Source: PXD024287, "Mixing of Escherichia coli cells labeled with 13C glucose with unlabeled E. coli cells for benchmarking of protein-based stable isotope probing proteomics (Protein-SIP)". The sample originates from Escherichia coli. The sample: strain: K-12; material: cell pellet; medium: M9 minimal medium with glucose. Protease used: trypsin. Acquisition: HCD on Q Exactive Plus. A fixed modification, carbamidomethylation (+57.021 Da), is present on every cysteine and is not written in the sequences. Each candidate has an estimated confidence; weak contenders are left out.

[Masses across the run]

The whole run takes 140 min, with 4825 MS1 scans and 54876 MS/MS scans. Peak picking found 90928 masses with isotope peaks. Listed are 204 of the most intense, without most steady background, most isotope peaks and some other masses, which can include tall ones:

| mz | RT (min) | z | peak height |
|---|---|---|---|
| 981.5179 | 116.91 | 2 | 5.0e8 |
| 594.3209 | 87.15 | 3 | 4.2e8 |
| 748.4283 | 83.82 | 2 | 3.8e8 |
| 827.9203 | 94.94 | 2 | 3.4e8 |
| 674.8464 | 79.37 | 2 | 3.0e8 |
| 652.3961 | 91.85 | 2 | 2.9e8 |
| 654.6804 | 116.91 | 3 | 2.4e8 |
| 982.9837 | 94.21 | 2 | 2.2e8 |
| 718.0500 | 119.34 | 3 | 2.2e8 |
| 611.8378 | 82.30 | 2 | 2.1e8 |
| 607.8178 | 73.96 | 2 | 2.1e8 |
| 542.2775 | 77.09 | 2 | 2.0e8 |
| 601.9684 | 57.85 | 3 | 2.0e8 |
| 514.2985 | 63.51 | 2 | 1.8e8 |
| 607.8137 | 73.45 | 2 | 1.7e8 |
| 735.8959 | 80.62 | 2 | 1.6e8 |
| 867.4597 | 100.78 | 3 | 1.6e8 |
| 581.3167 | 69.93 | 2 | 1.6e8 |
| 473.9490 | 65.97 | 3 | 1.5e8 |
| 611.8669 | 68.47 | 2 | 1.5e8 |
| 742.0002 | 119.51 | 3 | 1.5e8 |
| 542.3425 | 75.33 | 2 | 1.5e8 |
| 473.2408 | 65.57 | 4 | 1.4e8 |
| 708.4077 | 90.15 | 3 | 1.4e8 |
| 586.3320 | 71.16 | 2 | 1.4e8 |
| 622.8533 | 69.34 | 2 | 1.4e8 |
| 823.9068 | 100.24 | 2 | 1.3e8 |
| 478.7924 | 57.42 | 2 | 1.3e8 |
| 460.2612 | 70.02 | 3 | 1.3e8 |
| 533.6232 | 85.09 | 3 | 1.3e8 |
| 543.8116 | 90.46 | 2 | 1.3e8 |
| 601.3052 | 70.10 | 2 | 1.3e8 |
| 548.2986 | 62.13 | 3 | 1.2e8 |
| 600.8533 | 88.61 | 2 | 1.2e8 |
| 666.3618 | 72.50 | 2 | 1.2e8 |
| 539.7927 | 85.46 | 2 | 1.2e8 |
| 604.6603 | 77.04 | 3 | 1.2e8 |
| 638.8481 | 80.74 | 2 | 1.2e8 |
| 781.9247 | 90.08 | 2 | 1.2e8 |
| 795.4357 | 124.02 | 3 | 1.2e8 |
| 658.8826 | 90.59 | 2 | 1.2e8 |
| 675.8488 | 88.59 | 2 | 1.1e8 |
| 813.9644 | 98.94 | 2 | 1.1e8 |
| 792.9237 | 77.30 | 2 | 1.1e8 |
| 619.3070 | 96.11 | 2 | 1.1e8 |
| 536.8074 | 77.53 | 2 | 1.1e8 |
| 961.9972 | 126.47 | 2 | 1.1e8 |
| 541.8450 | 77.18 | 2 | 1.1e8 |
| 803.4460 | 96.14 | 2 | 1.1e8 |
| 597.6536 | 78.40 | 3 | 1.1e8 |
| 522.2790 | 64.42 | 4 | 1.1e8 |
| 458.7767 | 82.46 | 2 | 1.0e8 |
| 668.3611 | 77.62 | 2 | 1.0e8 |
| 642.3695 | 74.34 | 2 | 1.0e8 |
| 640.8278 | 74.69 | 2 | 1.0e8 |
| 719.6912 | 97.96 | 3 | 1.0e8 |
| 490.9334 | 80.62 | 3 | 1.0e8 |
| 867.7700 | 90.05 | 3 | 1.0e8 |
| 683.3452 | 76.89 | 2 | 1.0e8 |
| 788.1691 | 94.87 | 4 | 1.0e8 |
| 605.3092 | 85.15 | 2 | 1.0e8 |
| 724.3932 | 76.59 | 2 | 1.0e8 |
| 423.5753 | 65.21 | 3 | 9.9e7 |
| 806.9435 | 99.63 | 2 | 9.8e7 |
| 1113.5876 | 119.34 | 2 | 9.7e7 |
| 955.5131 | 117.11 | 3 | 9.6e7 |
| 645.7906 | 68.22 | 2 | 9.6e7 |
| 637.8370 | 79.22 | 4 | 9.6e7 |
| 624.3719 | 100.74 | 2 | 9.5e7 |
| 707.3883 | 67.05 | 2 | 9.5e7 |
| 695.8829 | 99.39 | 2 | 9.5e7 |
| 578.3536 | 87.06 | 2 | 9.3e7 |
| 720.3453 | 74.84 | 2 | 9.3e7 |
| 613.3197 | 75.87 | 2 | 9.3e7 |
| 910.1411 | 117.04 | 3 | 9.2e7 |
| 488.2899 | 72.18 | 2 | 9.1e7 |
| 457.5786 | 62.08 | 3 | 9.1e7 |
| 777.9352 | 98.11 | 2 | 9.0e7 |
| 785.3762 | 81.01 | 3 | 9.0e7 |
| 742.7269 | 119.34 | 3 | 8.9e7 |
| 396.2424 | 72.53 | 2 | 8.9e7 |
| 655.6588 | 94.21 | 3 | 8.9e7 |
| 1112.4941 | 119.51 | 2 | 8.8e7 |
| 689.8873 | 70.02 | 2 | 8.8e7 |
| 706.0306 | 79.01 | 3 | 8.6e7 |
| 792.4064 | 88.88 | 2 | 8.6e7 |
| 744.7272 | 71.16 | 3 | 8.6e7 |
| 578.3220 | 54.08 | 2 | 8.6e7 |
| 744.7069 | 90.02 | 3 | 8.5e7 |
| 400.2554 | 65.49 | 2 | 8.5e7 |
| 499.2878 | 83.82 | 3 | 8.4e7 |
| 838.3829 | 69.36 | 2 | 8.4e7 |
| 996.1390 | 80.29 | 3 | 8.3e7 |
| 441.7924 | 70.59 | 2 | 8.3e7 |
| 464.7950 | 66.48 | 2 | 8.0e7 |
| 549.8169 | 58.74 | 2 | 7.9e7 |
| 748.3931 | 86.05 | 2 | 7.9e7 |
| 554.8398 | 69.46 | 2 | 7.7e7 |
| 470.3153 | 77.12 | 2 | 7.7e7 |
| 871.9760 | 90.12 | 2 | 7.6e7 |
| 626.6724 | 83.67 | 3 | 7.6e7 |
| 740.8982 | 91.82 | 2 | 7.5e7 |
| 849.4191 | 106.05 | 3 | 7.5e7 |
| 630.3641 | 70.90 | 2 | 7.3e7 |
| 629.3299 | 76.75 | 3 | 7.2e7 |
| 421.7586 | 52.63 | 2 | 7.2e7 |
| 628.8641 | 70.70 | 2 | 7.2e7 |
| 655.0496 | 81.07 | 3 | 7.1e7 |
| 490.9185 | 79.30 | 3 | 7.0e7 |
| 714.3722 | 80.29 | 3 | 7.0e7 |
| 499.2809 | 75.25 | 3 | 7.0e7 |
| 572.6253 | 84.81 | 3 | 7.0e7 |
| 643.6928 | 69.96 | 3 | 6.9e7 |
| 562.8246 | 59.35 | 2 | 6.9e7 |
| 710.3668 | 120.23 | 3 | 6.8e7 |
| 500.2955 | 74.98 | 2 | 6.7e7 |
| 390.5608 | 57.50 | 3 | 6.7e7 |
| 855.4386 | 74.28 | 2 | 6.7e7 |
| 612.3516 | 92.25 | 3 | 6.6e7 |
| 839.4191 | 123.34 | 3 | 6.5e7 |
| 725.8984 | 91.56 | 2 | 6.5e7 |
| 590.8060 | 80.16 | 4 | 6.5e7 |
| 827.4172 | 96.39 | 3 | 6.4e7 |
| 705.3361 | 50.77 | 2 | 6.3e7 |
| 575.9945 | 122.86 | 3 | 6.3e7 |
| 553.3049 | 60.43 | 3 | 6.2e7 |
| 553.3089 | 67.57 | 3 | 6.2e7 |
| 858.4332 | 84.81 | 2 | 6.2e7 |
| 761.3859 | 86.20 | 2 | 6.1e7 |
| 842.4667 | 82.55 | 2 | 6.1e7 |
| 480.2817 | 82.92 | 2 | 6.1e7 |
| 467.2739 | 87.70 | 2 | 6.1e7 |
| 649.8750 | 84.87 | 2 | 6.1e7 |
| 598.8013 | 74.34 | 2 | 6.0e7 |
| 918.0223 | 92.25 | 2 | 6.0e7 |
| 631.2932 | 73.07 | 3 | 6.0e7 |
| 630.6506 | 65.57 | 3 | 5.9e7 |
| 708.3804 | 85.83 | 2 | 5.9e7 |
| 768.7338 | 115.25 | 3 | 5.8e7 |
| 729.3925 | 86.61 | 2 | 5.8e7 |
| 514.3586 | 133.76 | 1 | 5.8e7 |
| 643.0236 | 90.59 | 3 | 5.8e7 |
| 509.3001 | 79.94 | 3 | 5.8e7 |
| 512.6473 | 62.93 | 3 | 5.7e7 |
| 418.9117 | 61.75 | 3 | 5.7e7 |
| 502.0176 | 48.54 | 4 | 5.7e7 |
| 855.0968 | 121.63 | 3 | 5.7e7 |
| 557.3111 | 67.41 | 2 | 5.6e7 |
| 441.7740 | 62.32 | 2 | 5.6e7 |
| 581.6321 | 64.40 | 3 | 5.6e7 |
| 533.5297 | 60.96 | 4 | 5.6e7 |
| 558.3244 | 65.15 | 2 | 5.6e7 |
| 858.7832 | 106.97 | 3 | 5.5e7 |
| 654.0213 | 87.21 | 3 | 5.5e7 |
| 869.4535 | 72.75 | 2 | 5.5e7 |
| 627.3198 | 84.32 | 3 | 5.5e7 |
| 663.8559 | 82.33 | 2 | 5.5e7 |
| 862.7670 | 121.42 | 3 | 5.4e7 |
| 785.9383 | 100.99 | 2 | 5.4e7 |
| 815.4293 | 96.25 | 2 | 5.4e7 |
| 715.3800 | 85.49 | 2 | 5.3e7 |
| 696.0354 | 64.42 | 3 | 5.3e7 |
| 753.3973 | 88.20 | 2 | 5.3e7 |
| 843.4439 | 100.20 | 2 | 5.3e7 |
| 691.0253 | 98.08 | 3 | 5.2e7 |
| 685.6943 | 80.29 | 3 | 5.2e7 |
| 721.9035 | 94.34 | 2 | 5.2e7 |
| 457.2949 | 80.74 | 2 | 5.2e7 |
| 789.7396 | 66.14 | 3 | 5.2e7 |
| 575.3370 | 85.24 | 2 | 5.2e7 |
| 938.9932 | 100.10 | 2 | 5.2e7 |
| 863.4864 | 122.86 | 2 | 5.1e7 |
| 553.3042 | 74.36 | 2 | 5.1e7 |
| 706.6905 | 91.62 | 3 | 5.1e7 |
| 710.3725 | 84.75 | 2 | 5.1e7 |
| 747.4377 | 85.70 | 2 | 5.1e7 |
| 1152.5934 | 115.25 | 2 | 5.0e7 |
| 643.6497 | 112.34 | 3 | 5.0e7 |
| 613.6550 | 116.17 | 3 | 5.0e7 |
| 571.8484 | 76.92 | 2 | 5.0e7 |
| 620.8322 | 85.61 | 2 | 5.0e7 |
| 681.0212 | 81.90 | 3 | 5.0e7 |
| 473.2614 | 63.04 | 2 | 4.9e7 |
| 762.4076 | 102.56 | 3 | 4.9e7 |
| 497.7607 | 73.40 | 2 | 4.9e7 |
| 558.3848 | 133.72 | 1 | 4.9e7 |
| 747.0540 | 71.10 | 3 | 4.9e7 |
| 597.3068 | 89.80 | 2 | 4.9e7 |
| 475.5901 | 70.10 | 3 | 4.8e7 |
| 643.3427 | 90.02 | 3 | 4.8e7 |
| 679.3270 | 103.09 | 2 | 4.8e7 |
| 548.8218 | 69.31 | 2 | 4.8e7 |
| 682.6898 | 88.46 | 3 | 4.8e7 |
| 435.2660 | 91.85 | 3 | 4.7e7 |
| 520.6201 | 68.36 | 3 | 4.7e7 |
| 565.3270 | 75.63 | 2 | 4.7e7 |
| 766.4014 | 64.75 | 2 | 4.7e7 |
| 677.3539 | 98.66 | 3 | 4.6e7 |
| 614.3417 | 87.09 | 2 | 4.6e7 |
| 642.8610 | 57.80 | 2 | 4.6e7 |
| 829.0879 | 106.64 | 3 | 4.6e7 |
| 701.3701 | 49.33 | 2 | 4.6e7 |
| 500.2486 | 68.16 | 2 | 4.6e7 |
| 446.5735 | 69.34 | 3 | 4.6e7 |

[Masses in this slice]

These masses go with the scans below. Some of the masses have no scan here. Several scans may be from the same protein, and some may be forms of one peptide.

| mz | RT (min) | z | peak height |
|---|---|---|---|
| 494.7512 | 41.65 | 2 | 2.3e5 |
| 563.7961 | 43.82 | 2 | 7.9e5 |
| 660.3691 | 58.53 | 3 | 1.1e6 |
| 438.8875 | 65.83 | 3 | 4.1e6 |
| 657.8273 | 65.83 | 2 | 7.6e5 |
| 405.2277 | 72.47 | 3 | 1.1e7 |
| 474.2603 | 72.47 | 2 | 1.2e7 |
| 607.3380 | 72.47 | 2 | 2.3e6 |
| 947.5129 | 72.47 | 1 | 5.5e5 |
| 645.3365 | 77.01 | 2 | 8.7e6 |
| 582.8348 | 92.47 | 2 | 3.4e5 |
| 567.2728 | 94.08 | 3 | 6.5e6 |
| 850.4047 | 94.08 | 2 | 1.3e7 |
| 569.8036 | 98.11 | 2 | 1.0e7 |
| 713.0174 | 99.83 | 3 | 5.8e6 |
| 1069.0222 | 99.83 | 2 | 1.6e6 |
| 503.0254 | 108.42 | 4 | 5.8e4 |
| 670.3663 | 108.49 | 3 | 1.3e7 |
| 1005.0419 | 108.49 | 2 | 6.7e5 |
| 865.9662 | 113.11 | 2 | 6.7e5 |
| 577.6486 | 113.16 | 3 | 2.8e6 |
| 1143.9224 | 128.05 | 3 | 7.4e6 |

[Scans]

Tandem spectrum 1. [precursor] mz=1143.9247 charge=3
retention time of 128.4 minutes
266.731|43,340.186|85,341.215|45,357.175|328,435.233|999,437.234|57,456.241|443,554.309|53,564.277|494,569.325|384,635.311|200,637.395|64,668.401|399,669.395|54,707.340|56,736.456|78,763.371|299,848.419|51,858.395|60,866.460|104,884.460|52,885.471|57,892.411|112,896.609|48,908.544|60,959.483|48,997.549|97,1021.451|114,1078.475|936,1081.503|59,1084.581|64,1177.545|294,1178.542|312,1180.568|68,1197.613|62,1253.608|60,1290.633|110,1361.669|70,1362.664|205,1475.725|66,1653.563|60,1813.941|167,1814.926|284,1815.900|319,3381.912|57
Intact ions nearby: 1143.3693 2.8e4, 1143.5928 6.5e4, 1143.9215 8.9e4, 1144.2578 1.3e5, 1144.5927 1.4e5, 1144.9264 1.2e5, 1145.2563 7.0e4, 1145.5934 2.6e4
Call: DIQVLVSELSMVEATPELLALVGEEGAAEPYR with an M+1 precursor
Conf.: near certain
Protein: Phosphoenolpyruvate carboxylase (ppc, P00864)
Annotated peaks: internal PEL at 340.186 | internal IQV at 341.215 | b3 at 357.175 | y3 at 435.233 | b4 at 456.241 | y4 at 564.277 | b5 at 569.325 | y5 at 635.311 | b6 at 668.401 | y7 at 763.371 | b8-H2O at 866.460 | b8 at 884.460 | y8 at 892.411 | b9 at 997.549 | y9 at 1021.451 | y10 at 1078.475 | b10 at 1084.581 | y11 at 1177.545 | y11+i at 1178.542 | b11-H2O at 1197.613 | y12 at 1290.633 | y13 at 1361.669 | y13+i at 1362.664 | y17 at 1813.941

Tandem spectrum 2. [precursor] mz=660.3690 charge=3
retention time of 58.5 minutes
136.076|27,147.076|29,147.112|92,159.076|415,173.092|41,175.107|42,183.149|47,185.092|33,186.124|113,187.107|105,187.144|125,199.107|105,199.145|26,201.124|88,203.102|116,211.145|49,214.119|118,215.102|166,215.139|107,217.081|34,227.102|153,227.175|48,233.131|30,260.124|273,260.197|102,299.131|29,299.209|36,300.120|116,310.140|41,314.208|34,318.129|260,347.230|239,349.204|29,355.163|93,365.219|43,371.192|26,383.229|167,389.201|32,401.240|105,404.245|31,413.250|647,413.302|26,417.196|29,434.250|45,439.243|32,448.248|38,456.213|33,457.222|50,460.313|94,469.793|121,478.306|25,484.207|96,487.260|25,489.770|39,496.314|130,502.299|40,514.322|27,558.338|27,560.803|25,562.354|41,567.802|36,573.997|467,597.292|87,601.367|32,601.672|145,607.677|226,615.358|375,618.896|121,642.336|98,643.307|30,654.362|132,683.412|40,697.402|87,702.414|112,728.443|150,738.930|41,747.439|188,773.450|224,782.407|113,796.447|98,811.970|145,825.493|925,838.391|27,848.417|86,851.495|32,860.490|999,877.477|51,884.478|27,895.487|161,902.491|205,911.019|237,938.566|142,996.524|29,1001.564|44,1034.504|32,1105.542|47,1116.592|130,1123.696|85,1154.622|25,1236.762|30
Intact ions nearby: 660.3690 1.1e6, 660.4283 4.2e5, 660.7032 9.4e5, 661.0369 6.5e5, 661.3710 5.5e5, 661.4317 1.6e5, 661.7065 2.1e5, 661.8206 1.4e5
Call: SATPEQELGKLPLGSRPAK
Conf.: near certain
Protein: Phosphoenolpyruvate carboxylase (ppc, P00864)
Annotated peaks: y1 at 147.112 | b2 at 159.076 | internal AT at 173.092 | internal LP-CO at 183.149 | internal GK at 186.124 | internal TP at 199.107 | y2-NH3 at 201.124 | internal LP at 211.145 | internal PE at 227.102 | b3 at 260.124 | internal LGK at 299.209 | internal PEQ at 355.163 | internal QEL at 371.192 | y8-H2O^2 at 404.245 | y8^2 at 413.250 | internal TPEQ at 456.213 | y9^2 at 469.793 | internal PEQE at 484.207 | y5 at 558.338 | y11^2 at 562.354 | y16^3 at 573.997 | internal PEQEL at 597.292 | y17^3 at 607.677 | y6 at 615.358 | y12^2 at 618.896 | precursor-H2O^3 at 654.362 | y13^2 at 683.412 | y7 at 728.443 | y14-NH3^2 at 738.930 | y14^2 at 747.439 | y15^2 at 811.970 | y8 at 825.493 | b8-H2O at 838.391 | y16-H2O^2 at 851.495 | y16^2 at 860.490 | y17-NH3^2 at 902.491 | y17^2 at 911.019 | y9 at 938.566 | y11 at 1123.696 | b11 at 1154.622 | y12 at 1236.762
Looks chimeric with: TTDVEATVNQIK (2+), giving b2 at 203.102 | y2 at 260.197 | b3 at 318.129 | b4 at 417.196 | y4 at 502.299 | y5 at 601.367 | y6 at 702.414 | y7 at 773.450 | y9 at 1001.564 | y10 at 1116.592

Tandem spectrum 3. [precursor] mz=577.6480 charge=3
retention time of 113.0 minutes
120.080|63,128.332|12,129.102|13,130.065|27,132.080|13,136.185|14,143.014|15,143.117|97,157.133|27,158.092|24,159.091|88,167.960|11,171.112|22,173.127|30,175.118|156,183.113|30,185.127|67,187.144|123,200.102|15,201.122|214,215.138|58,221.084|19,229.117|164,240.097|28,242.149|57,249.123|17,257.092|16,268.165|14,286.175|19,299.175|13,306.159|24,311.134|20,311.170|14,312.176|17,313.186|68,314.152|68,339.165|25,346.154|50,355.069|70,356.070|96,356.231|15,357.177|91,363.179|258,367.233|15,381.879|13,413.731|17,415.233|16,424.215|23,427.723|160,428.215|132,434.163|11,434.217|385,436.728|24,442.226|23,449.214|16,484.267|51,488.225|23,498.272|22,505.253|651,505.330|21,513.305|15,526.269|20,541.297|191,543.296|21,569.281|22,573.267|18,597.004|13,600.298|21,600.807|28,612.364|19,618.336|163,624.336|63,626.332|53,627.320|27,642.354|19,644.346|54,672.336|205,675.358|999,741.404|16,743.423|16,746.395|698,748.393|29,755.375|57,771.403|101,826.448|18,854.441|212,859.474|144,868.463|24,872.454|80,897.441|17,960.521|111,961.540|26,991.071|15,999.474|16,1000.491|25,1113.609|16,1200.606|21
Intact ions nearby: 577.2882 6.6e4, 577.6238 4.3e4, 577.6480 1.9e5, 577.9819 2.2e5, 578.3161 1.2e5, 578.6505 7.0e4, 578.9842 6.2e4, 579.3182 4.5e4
Call: VEQALMVTIAGIAAGMR
Conf.: near certain
Protein: Phosphoenolpyruvate carboxylase (ppc, P00864)
Annotated peaks: internal GI-CO at 143.117 | internal AL-CO at 157.133 | y1-NH3 at 158.092 | internal GI at 171.112 | y1 at 175.118 | internal AL at 185.127 | internal TI-CO at 187.144 | internal QA at 200.102 | a2 at 201.122 | internal TI at 215.138 | b2 at 229.117 | internal IAG at 242.149 | internal TIA-H2O at 268.165 | internal TIA at 286.175 | y2 at 306.159 | internal QAL at 313.186 | b3-H2O at 339.165 | y3-NH3 at 346.154 | b3 at 357.177 | y3 at 363.179 | internal ALMV at 415.233 | b4 at 428.215 | y4 at 434.217 | internal EQAL at 442.226 | y5-NH3 at 488.225 | y5 at 505.253 | a5 at 513.305 | b5 at 541.297 | y6 at 618.336 | b6 at 672.336 | y7 at 675.358 | y8 at 746.395 | b7 at 771.403 | b8-H2O at 854.441 | y9 at 859.474 | b8 at 872.454 | y10 at 960.521

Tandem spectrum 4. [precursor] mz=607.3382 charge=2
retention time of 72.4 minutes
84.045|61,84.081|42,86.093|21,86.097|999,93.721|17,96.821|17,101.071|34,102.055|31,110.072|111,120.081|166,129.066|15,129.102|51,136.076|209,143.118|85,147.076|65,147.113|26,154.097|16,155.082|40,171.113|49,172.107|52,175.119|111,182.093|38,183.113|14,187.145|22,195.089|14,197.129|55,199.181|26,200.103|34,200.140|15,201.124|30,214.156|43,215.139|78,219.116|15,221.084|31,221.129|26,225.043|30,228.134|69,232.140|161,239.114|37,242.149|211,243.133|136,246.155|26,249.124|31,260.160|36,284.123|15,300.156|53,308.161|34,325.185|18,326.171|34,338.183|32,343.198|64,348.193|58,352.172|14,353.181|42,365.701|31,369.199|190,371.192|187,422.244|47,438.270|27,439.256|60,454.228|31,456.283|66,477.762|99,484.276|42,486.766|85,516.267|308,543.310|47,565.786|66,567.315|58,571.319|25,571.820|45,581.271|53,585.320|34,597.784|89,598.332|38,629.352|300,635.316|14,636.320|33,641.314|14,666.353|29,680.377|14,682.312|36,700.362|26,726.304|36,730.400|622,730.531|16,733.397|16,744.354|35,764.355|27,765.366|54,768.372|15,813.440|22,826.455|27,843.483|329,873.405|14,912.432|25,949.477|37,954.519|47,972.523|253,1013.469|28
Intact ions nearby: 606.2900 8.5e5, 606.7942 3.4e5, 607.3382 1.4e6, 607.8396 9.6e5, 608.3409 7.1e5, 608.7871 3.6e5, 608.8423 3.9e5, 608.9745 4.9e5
Call: AGIELTLFHGR
Conf.: near certain
Protein: Phosphoenolpyruvate carboxylase (ppc, P00864)
Annotated peaks: immonium E-H2O at 84.045 | immonium L/I at 86.097 | a2 at 101.071 | immonium E at 102.055 | immonium H at 110.072 | immonium F at 120.081 | b2 at 129.066 | internal GI-CO at 143.118 | internal GI at 171.113 | y1 at 175.119 | internal LT-CO at 187.145 | internal HG at 195.089 | internal LT-H2O at 197.129 | a3 at 214.156 | internal LT at 215.139 | y2 at 232.140 | b3 at 242.149 | internal IE at 243.133 | internal GIE at 300.156 | a4 at 343.198 | y3-NH3 at 352.172 | b4-H2O at 353.181 | y6^2 at 365.701 | y3 at 369.199 | b4 at 371.192 | y7^2 at 422.244 | a5 at 456.283 | y8-H2O^2 at 477.762 | b5 at 484.276 | y8^2 at 486.766 | y4 at 516.267 | y9^2 at 543.310 | b6-H2O at 567.315 | y10^2 at 571.820 | b6 at 585.320 | precursor-H2O^2 at 598.332 | y5 at 629.352 | y6 at 730.400 | y7-NH3 at 826.455 | y7 at 843.483 | y8-H2O at 954.519 | y8 at 972.523

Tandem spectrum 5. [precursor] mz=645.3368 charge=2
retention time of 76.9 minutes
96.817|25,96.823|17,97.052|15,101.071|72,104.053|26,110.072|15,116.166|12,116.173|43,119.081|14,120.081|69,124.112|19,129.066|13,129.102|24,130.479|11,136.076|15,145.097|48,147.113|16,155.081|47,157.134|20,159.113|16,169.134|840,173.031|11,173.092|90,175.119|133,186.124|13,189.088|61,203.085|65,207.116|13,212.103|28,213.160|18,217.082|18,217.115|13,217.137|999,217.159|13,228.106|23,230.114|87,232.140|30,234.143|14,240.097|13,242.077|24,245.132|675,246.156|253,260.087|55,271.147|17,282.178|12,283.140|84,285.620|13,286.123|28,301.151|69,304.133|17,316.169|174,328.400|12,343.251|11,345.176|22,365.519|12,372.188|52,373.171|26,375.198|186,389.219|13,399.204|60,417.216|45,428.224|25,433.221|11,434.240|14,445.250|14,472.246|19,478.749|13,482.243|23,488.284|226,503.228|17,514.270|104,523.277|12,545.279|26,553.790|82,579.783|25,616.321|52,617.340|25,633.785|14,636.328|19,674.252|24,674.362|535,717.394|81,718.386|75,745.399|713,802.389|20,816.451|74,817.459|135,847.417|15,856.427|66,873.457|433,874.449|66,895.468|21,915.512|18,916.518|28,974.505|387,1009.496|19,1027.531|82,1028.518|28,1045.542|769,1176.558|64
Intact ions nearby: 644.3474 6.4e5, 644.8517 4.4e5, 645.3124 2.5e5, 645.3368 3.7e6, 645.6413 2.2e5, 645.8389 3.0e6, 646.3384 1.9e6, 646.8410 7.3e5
Call: LMATQAWLEAR
Conf.: near certain
Protein: Phosphoenolpyruvate carboxylase (ppc, P00864)
Annotated peaks: immonium Q at 101.071 | immonium M at 104.053 | internal AT-CO at 145.097 | internal AT-H2O at 155.081 | internal AT at 173.092 | y1 at 175.119 | internal MA at 203.085 | internal TQ-H2O at 212.103 | a2 at 217.137 | internal TQ at 230.114 | b2 at 245.132 | y2 at 246.156 | internal ATQ-H2O at 283.140 | internal MAT-H2O at 286.123 | internal ATQ at 301.151 | internal MAT at 304.133 | b3 at 316.169 | internal ATQA at 372.188 | y3 at 375.198 | a4 at 389.219 | b4-H2O at 399.204 | b4 at 417.216 | y7-H2O^2 at 428.224 | y8-H2O^2 at 478.749 | y4 at 488.284 | y9-H2O^2 at 514.270 | y9^2 at 523.277 | b5 at 545.279 | precursor-H2O^2 at 636.328 | y5 at 674.362 | y6 at 745.399 | b7 at 802.389 | y7-NH3 at 856.427 | y7 at 873.457 | y8 at 974.505 | y9-H2O at 1027.531 | y9-NH3 at 1028.518 | y9 at 1045.542

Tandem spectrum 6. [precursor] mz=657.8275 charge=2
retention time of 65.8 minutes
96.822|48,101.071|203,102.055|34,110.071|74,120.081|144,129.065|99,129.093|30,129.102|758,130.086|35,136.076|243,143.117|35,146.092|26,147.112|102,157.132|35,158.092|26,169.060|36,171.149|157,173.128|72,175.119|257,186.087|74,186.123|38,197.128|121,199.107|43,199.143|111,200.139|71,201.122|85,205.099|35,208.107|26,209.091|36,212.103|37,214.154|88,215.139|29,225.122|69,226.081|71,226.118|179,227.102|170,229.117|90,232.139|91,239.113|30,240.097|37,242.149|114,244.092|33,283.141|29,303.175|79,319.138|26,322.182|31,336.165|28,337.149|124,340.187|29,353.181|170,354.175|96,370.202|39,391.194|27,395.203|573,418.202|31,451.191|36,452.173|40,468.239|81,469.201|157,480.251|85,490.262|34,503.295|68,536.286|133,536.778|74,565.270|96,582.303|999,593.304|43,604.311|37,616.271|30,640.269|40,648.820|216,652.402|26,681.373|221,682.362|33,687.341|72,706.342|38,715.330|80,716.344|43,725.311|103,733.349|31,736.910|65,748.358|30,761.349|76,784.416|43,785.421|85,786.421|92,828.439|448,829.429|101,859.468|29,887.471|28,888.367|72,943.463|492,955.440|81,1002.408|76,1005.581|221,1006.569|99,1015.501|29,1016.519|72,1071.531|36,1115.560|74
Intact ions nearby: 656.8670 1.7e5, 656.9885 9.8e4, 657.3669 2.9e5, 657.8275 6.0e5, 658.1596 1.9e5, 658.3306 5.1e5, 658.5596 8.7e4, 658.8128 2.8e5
Call: ENKDFVPYFR
Conf.: near certain
Protein: Phosphoenolpyruvate carboxylase (ppc, P00864)
Annotated peaks: a1 at 102.055 | immonium F at 120.081 | immonium Y at 136.076 | y1-NH3 at 158.092 | y1 at 175.119 | b2-H2O at 226.081 | b2 at 244.092 | y2 at 322.182 | b3-H2O at 354.175 | internal KDF at 391.194 | b4-H2O at 469.201 | internal KDFV at 490.262 | y8^2 at 536.286 | y4-NH3 at 565.270 | y4 at 582.303 | y9^2 at 593.304 | b5-H2O at 616.271 | precursor-H2O^2 at 648.820 | y5 at 681.373 | b6 at 733.349 | y6 at 828.439 | y7 at 943.463

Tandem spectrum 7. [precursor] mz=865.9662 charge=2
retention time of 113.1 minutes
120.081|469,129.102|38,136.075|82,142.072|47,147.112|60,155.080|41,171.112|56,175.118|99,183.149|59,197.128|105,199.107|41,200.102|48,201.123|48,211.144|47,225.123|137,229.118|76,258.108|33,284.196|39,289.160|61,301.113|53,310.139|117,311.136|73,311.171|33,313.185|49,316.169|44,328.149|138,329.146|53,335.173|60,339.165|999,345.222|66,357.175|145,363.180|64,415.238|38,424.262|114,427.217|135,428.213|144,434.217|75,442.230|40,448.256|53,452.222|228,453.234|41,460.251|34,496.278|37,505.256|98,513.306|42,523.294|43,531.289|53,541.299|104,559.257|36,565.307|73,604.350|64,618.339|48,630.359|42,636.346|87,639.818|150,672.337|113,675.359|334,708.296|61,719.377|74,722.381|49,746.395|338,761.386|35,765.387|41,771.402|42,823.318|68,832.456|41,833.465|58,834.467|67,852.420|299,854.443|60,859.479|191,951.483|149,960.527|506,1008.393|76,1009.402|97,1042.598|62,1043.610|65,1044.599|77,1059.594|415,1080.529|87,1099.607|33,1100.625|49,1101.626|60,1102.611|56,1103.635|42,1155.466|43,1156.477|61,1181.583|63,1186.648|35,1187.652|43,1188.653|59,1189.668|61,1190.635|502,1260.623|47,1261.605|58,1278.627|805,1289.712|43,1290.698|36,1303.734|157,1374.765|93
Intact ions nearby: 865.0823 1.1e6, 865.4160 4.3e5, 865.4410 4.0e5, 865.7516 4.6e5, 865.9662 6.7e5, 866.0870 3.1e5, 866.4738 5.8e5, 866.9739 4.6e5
Same neutral mass as scan 3, in a different charge state and at about the same time. Recurring here: that scan's y3, y4, y5, y6, y7, y8, y9 and y10.
Call: VEQALMVTIAGIAAGMR
Conf.: near certain
Protein: Phosphoenolpyruvate carboxylase (ppc, P00864)
Annotated peaks: internal GI at 171.112 | y1 at 175.118 | internal QA at 200.102 | a2 at 201.123 | b2 at 229.118 | internal EQ at 258.108 | internal EQA-H2O at 311.136 | internal QAL at 313.185 | internal ALM at 316.169 | internal EQA at 329.146 | b3-H2O at 339.165 | b3 at 357.175 | y3 at 363.180 | internal ALMV at 415.238 | b4 at 428.213 | y4 at 434.217 | internal EQAL at 442.230 | y5 at 505.256 | a5 at 513.306 | b5 at 541.299 | y6 at 618.339 | b6 at 672.337 | y7 at 675.359 | y8 at 746.395 | b7 at 771.402 | b8-H2O at 854.443 | y9 at 859.479 | y10 at 960.527 | y11 at 1059.594 | y12 at 1190.635 | y14 at 1374.765

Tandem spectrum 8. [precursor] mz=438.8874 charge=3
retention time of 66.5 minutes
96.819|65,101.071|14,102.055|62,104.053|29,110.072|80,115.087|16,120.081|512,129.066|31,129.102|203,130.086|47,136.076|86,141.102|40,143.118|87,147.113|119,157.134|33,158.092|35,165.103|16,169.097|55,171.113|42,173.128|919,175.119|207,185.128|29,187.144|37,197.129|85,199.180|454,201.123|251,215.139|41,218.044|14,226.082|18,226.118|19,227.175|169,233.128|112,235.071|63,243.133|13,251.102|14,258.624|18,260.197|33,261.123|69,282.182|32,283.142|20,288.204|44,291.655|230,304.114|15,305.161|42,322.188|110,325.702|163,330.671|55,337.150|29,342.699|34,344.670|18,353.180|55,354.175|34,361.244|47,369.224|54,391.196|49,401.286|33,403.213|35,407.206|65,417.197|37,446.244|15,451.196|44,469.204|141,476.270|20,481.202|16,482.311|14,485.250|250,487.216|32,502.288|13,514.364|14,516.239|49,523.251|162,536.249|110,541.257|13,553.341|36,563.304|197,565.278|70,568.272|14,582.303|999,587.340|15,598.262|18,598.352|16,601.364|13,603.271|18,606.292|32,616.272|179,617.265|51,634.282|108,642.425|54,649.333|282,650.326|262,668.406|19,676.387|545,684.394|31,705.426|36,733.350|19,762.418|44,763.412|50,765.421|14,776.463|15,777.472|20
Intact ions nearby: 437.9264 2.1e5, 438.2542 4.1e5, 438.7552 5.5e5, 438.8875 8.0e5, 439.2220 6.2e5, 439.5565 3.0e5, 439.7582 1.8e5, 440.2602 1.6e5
Same neutral mass as scan 6, at another charge. The peaks in common include that scan's b6, y1, y2 and y4.
Call: ENKDFVPYFR
Conf.: near certain
Protein: Phosphoenolpyruvate carboxylase (ppc, P00864)
Annotated peaks: a1 at 102.055 | immonium F at 120.081 | immonium Y at 136.076 | y1-NH3 at 158.092 | y1 at 175.119 | b2-H2O at 226.082 | y4-NH3^2 at 283.142 | y4^2 at 291.655 | y2-NH3 at 305.161 | y2 at 322.188 | b3-H2O at 354.175 | internal KDF at 391.196 | b4-H2O at 469.204 | y3 at 485.250 | b4 at 487.216 | y4-NH3 at 565.278 | y4 at 582.303 | a5 at 606.292 | b5-H2O at 616.272 | b5 at 634.282 | b6 at 733.350

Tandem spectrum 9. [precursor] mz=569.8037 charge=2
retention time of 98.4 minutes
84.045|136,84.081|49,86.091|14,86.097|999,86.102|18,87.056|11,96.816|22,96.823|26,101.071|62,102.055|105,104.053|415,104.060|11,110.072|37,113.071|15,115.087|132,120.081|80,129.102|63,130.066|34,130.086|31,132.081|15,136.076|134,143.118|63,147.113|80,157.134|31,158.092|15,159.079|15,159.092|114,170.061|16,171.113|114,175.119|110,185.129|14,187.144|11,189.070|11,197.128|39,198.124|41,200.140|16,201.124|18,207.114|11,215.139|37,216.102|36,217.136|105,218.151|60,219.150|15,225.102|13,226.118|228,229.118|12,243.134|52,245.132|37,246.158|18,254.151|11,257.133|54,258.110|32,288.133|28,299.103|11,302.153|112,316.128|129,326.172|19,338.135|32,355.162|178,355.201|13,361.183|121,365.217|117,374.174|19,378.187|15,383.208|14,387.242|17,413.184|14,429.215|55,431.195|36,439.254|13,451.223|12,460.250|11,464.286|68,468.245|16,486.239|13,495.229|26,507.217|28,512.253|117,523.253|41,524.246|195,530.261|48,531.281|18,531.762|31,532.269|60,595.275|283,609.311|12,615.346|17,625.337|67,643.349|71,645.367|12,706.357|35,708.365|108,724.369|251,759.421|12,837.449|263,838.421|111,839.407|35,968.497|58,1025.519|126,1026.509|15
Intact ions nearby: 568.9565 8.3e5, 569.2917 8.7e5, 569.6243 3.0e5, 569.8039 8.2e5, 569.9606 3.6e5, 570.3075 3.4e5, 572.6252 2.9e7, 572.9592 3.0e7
Call: LGMLEMVFAK
Conf.: near certain
Protein: Phosphoenolpyruvate carboxylase (ppc, P00864)
Annotated peaks: immonium E-H2O at 84.045 | immonium K-NH3 at 84.081 | immonium L/I at 86.097 | immonium E at 102.055 | immonium M at 104.053 | immonium F at 120.081 | y1-H2O at 129.102 | y1-NH3 at 130.086 | a2 at 143.118 | y1 at 147.113 | b2 at 171.113 | internal GM at 189.070 | y2-H2O at 200.140 | y2-NH3 at 201.124 | internal LE-CO at 215.139 | internal ML-CO at 217.136 | y2 at 218.151 | internal LE at 243.134 | internal ML at 245.132 | b3 at 302.153 | y3 at 365.217 | internal MLE at 374.174 | internal MVF at 378.187 | internal GMLE at 431.195 | y4 at 464.286 | y6-H2O at 706.357 | y6 at 724.369 | y7 at 837.449 | y8 at 968.497 | y9 at 1025.519
Looks chimeric with: WELTIPQELAYGER (3+), giving y1 at 175.119 | b2 at 316.128 | y3 at 361.183 | b3 at 429.215 | y4 at 524.246 | b4 at 530.261 | b5 at 643.349 | y6 at 708.365

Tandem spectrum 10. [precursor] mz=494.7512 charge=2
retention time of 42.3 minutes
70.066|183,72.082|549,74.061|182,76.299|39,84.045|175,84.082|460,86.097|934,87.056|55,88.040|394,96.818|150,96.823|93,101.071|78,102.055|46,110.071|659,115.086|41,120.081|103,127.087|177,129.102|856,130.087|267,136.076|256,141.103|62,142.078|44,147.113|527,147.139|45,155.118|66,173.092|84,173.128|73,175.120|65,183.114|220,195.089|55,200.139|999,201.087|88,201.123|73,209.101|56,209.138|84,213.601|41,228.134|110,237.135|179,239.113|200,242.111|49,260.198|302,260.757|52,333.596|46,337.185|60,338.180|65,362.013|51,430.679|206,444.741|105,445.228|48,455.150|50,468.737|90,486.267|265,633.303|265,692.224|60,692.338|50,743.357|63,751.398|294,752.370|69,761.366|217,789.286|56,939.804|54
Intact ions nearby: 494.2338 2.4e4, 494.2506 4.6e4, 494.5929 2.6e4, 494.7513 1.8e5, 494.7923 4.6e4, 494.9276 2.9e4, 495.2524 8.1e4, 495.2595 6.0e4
Call: NLQEEDIK
Conf.: very likely
Protein: Phosphoenolpyruvate carboxylase (ppc, P00864)
Annotated peaks: immonium E-H2O at 84.045 | immonium K-NH3 at 84.082 | immonium L/I at 86.097 | a1 at 87.056 | immonium D at 88.040 | immonium Q at 101.071 | immonium E at 102.055 | y1-H2O at 129.102 | y1-NH3 at 130.087 | y1 at 147.113 | a2 at 200.139 | b2 at 228.134 | y2 at 260.198 | b3-H2O at 338.180 | y5 at 633.303 | y6-H2O at 743.357 | y6 at 761.366

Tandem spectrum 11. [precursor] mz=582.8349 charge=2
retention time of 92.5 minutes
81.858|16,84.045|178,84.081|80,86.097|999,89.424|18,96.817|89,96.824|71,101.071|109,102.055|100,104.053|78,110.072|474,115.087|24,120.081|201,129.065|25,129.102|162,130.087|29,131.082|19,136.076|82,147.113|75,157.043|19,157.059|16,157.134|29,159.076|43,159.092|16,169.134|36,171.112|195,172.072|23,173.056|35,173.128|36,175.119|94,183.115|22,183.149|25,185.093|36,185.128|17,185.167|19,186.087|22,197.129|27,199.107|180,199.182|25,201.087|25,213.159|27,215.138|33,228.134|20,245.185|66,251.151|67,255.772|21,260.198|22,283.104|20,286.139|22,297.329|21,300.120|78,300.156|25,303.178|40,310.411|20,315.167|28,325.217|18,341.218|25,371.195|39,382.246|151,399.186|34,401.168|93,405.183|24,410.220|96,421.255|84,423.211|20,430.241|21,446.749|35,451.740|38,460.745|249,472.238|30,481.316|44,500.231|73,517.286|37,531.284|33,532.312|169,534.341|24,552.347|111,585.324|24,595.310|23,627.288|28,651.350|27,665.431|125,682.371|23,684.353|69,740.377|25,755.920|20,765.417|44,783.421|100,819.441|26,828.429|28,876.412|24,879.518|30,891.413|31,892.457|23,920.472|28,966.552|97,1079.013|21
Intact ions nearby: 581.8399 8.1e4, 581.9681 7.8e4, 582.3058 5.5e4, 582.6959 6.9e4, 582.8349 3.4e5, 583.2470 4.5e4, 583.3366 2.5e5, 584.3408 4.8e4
Call: TPSDVLAVHLL
Conf.: near certain
Protein: Phosphoenolpyruvate carboxylase (ppc, P00864)
Annotated peaks: immonium L/I at 86.097 | immonium H at 110.072 | internal LA-CO at 157.134 | a2 at 171.112 | internal PS at 185.093 | internal LA at 185.128 | b2 at 199.107 | internal VL at 213.159 | y2 at 245.185 | internal HL at 251.151 | b3 at 286.139 | internal PSD at 300.120 | y3 at 382.246 | internal PSDV at 399.186 | b4 at 401.168 | internal LAVH at 421.255 | b9-H2O^2 at 451.740 | b9^2 at 460.745 | a5 at 472.238 | y4 at 481.316 | b5 at 500.231 | b10^2 at 517.286 | y10^2 at 532.312 | y5 at 552.347 | b6-H2O at 595.310 | y6 at 665.431 | b7 at 684.353 | b8-H2O at 765.417 | b8 at 783.421 | y8 at 879.518 | b9 at 920.472 | y9 at 966.552

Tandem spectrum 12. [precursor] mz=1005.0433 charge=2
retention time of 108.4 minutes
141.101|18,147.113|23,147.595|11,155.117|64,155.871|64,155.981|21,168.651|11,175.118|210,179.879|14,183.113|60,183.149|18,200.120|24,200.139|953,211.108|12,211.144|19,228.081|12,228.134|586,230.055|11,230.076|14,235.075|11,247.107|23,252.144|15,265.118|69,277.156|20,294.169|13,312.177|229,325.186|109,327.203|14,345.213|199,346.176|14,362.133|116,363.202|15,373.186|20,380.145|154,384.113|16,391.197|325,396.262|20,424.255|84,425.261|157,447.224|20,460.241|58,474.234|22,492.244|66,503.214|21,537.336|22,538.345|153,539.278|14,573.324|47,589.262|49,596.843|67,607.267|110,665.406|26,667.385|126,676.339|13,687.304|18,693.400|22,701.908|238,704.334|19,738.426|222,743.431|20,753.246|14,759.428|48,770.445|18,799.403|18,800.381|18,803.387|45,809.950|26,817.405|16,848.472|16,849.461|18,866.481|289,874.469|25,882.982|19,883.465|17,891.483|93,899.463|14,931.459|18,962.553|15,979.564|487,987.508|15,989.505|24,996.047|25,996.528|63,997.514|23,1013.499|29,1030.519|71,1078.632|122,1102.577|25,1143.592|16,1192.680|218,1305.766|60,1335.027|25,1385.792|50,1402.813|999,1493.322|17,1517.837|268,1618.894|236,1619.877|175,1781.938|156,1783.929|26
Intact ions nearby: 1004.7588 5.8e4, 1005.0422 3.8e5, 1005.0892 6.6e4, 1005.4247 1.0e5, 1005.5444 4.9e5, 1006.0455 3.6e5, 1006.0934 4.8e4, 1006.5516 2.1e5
Call: NIYTDPLNVLQAELLHR
Conf.: near certain
Protein: Phosphoenolpyruvate carboxylase (ppc, P00864)
Annotated peaks: y1 at 175.118 | internal PL-CO at 183.149 | a2 at 200.139 | b2-NH3 at 211.108 | internal PL at 211.144 | b2 at 228.134 | internal YT-H2O at 247.107 | internal YT at 265.118 | internal IY at 277.156 | y2-H2O at 294.169 | y2 at 312.177 | internal PLN at 325.186 | internal LNV at 327.203 | internal YTD-H2O at 362.133 | a3 at 363.202 | b3-H2O at 373.186 | internal YTD at 380.145 | b3 at 391.197 | internal PLNV at 424.255 | y3 at 425.261 | b4-H2O at 474.234 | b4 at 492.244 | internal PLNVL at 537.336 | y4 at 538.345 | b5-H2O at 589.262 | y10^2 at 596.843 | b5 at 607.267 | y5 at 667.385 | b6-NH3 at 687.304 | y12-NH3^2 at 693.400 | y12^2 at 701.908 | b6 at 704.334 | y6 at 738.426 | y13^2 at 759.428 | b7-H2O at 799.403 | b7-NH3 at 800.381 | y14^2 at 809.950 | b7 at 817.405 | y7-H2O at 848.472 | y7-NH3 at 849.461 | y7 at 866.481 | y15^2 at 891.483 | b8 at 931.459 | y8-NH3 at 962.553 | y8 at 979.564 | precursor-H2O^2 at 996.047 | precursor-NH3^2 at 996.528 | b9-NH3 at 1013.499 | b9 at 1030.519 | y9 at 1078.632 | b10 at 1143.592 | y10 at 1192.680 | y11 at 1305.766 | y12-NH3 at 1385.792 | y12 at 1402.813 | y13 at 1517.837 | y14 at 1618.894 | y15 at 1781.938

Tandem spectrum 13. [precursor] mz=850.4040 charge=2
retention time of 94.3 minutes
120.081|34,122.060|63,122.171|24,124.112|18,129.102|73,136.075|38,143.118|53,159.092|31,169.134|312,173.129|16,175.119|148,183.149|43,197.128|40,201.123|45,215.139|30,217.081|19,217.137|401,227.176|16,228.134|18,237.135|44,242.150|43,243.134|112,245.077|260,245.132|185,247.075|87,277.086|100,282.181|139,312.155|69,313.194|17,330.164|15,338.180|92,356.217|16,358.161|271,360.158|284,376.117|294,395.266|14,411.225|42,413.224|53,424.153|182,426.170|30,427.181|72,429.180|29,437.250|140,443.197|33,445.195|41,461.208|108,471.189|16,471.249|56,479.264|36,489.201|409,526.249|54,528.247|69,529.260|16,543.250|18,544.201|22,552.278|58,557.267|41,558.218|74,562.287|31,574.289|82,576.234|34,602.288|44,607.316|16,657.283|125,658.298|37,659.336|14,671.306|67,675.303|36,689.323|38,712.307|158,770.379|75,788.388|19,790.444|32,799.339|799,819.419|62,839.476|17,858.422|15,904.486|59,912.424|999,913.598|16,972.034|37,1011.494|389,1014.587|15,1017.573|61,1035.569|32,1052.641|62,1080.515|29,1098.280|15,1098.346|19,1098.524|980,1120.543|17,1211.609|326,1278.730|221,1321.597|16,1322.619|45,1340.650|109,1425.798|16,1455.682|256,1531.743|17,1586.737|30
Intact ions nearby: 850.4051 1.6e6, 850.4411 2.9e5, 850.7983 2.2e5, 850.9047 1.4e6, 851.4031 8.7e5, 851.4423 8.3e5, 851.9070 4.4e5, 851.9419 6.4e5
Call: IMDELSVISCDVYR
Conf.: near certain
Protein: Phosphoenolpyruvate carboxylase (ppc, P00864)
Annotated peaks: immonium Y at 136.075 | internal LS-CO at 173.129 | y1 at 175.119 | internal LS at 201.123 | internal EL-CO at 215.139 | internal DE-CO at 217.081 | a2 at 217.137 | internal EL at 243.134 | internal DE at 245.077 | b2 at 245.132 | internal MD at 247.075 | internal ELS-H2O at 312.155 | internal ELS at 330.164 | y2 at 338.180 | internal DEL at 358.161 | b3 at 360.158 | internal MDE at 376.117 | y3 at 437.250 | internal DELS at 445.195 | a4 at 461.208 | b4-H2O at 471.189 | b4 at 489.201 | y4 at 552.278 | a5 at 574.289 | b5 at 602.288 | b6-H2O at 671.306 | b6 at 689.323 | y5 at 712.307 | b7-H2O at 770.379 | b7 at 788.388 | y6 at 799.339 | y7 at 912.424 | y8 at 1011.494 | y9-H2O at 1080.515 | y9 at 1098.524 | y10 at 1211.609 | y11 at 1340.650 | y12 at 1455.682

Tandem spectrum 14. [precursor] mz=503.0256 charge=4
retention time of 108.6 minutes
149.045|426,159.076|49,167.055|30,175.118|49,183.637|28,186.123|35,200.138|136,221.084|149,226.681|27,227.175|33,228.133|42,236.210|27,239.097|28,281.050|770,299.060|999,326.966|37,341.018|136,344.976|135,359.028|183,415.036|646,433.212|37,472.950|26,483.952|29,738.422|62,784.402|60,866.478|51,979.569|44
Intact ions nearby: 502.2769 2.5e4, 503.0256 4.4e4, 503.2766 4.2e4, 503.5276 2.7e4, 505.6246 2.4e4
The same neutral mass as scan 12, at another charge and at about the same time. The peaks in common include that scan's b2, y1, y6, y7 and y8.
Call: NIYTDPLNVLQAELLHR
Conf.: very likely
Protein: Phosphoenolpyruvate carboxylase (ppc, P00864)
Annotated peaks: y1 at 175.118 | a2 at 200.138 | b2 at 228.133 | y6 at 738.422 | y7 at 866.478 | y8 at 979.569

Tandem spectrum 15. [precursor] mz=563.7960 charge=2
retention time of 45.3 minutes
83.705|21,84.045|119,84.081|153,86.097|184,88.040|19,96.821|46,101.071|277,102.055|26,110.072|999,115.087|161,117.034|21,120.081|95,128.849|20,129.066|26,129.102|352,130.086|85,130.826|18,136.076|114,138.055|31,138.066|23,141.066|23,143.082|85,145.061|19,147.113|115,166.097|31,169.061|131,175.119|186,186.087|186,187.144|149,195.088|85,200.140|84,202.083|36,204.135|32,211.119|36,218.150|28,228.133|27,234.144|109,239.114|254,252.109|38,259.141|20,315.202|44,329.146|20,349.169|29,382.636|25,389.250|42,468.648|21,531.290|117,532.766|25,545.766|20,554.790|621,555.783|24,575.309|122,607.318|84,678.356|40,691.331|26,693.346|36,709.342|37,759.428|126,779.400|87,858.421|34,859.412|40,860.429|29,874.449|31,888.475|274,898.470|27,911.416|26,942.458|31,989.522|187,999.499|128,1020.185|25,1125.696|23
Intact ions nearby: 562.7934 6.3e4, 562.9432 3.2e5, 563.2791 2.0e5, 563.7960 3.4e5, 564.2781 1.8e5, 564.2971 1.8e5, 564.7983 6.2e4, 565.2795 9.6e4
Call: HTEALGELTR
Conf.: near certain
Protein: Phosphoenolpyruvate carboxylase (ppc, P00864)
Annotated peaks: immonium E-H2O at 84.045 | immonium L/I at 86.097 | immonium E at 102.055 | immonium H at 110.072 | y1 at 175.119 | a2 at 211.119 | b2 at 239.114 | y2-NH3 at 259.141 | y3 at 389.250 | precursor-H2O^2 at 554.790 | y5 at 575.309 | y7 at 759.428 | y8 at 888.475 | y9 at 989.522
Looks chimeric with: GQYTAGFAQGK (2+), giving y1 at 147.113 | b2 at 186.087 | y2 at 204.135 | y6 at 607.318 | y7 at 678.356 | y8 at 779.400 | y9 at 942.458

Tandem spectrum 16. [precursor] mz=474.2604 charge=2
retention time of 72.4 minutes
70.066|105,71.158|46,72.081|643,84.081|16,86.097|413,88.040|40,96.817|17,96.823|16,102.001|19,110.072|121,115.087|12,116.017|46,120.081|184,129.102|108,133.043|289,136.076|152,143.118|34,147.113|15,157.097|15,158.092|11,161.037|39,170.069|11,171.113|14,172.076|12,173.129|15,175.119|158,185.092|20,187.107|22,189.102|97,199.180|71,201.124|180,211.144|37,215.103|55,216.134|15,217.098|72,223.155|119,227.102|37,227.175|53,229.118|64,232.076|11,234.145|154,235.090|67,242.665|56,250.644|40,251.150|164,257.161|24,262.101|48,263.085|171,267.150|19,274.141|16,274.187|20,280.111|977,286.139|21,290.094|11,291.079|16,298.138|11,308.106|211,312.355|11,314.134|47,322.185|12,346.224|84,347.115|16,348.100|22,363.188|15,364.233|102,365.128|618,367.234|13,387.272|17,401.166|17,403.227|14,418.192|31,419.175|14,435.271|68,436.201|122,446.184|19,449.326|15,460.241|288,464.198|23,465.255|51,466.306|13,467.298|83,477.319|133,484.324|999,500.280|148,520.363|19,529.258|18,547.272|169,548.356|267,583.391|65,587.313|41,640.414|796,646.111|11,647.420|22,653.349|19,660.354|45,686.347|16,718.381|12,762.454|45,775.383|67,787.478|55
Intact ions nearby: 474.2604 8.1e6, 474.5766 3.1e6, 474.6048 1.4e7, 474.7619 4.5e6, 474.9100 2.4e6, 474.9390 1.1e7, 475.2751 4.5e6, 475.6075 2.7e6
Call: CFGVPLVR
Conf.: near certain
Protein: Phosphoenolpyruvate carboxylase (ppc, P00864)
Annotated peaks: immonium P at 70.066 | immonium V at 72.081 | immonium L/I at 86.097 | immonium F at 120.081 | internal GV-CO at 129.102 | a1 at 133.043 | internal GV at 157.097 | y1-NH3 at 158.092 | y1 at 175.119 | internal PL at 211.144 | y4^2 at 242.665 | y2-NH3 at 257.161 | y2 at 274.187 | a2 at 280.111 | b2-H2O at 290.094 | b2 at 308.106 | b3-H2O at 347.115 | b3 at 365.128 | internal GVPL at 367.234 | y3 at 387.272 | a4 at 436.201 | b4-H2O at 446.184 | b4 at 464.198 | precursor-H2O^2 at 465.255 | y4-NH3 at 467.298 | y4 at 484.324 | y5 at 583.391 | y6 at 640.414 | y7 at 787.478
Looks chimeric with: HILIAVDLSPESK (3+), giving y1 at 147.113 | y2 at 234.145 | b2 at 251.150 | y3 at 363.188 | b3 at 364.233 | y4 at 460.241 | b4 at 477.319 | y5 at 547.272 | b5 at 548.356 | b6 at 647.420 | y6 at 660.354 | b7 at 762.454 | y7 at 775.383

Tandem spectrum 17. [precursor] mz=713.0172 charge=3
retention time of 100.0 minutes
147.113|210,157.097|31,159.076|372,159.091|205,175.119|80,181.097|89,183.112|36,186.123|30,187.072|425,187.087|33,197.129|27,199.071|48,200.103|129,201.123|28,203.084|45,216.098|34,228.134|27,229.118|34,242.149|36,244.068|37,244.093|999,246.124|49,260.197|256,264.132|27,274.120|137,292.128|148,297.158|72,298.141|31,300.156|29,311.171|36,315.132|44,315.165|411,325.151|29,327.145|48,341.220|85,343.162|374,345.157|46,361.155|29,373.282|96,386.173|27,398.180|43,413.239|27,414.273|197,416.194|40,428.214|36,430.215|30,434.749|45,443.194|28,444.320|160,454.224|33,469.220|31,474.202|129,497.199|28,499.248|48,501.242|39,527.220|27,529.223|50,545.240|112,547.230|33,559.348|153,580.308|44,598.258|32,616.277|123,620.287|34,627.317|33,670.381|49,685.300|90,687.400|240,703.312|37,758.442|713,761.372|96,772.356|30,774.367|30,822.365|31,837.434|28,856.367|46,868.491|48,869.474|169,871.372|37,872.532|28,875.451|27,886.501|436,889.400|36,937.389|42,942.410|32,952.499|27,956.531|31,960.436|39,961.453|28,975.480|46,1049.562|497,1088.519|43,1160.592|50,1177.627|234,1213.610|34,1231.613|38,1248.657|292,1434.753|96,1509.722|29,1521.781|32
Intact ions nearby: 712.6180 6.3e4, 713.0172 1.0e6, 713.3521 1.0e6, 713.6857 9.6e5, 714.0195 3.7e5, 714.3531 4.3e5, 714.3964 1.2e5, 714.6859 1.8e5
Call: DAGVMAASWAQYQAQDALIK
Conf.: near certain
Protein: Phosphoenolpyruvate carboxylase (ppc, P00864)
Annotated peaks: y1 at 147.113 | internal GV at 157.097 | a2 at 159.076 | immonium W at 159.091 | b2 at 187.072 | internal AQ at 200.103 | internal MA at 203.084 | a3 at 216.098 | internal AGV at 228.134 | b3 at 244.093 | internal SW-CO at 246.124 | y2 at 260.197 | internal QY-CO at 264.132 | internal SW at 274.120 | internal QY at 292.128 | internal DAL at 300.156 | internal AQD at 315.132 | a4 at 315.165 | b4-H2O at 325.151 | internal ASW-H2O at 327.145 | b4 at 343.162 | internal ASW at 345.157 | internal MAAS at 361.155 | y3 at 373.282 | internal DALI at 413.239 | internal AASW at 416.194 | internal QDAL at 428.214 | y8-H2O^2 at 434.749 | y4 at 444.320 | b5 at 474.202 | b6 at 545.240 | y5 at 559.348 | y10-H2O^2 at 580.308 | b7-H2O at 598.258 | b7 at 616.277 | y6-NH3 at 670.381 | b8-H2O at 685.300 | y6 at 687.400 | b8 at 703.312 | y7 at 758.442 | y8-H2O at 868.491 | y8-NH3 at 869.474 | b9-H2O at 871.372 | y8 at 886.501 | b9 at 889.400 | b10-H2O at 942.410 | b10 at 960.436 | y9 at 1049.562 | y10-NH3 at 1160.592 | y10 at 1177.627 | y11 at 1248.657 | y12 at 1434.753 | y13 at 1521.781

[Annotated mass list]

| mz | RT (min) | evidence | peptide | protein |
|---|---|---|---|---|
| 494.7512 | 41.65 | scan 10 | NLQEEDIK | ppc |
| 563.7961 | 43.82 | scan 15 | HTEALGELTR | ppc |
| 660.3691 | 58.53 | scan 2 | SATPEQELGKLPLGSRPAK | ppc |
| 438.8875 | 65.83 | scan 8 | ENKDFVPYFR | ppc |
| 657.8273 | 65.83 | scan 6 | ENKDFVPYFR | ppc |
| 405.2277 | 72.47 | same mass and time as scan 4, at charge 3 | AGIELTLFHGR | ppc |
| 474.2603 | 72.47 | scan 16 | CFGVPLVR | ppc |
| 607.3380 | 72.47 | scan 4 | AGIELTLFHGR | ppc |
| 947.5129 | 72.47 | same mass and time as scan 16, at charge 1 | CFGVPLVR | ppc |
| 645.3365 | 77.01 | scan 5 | LMATQAWLEAR | ppc |
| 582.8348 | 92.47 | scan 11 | TPSDVLAVHLL | ppc |
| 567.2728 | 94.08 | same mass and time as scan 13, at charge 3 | IMDELSVISCDVYR | ppc |
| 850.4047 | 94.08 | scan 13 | IMDELSVISCDVYR | ppc |
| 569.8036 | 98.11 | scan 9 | LGMLEMVFAK | ppc |
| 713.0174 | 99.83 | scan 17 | DAGVMAASWAQYQAQDALIK | ppc |
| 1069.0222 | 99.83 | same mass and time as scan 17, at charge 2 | DAGVMAASWAQYQAQDALIK | ppc |
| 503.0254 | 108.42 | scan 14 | NIYTDPLNVLQAELLHR | ppc |
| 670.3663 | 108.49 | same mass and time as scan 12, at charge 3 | NIYTDPLNVLQAELLHR | ppc |
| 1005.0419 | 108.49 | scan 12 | NIYTDPLNVLQAELLHR | ppc |
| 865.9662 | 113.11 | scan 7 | VEQALMVTIAGIAAGMR | ppc |
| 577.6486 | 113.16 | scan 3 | VEQALMVTIAGIAAGMR | ppc |
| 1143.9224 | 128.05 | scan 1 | DIQVLVSELSMVEATPELLALVGEEGAAEPYR with an M+1 precursor | ppc |

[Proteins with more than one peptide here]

- Scans 1, 2, 3, 4, 5, 6, 7, 8, 9, 10, 11, 12, 13, 14, 15, 16 and 17: 14 peptides of Phosphoenolpyruvate carboxylase (ppc, P00864). These scans cover residues 282-313, 323-333, 385-392, 402-411, 479-489, 547-566, 571-581, 656-669, 674-702, 764-773, 800-807, 833-849 and 864-880 of its 883 residues.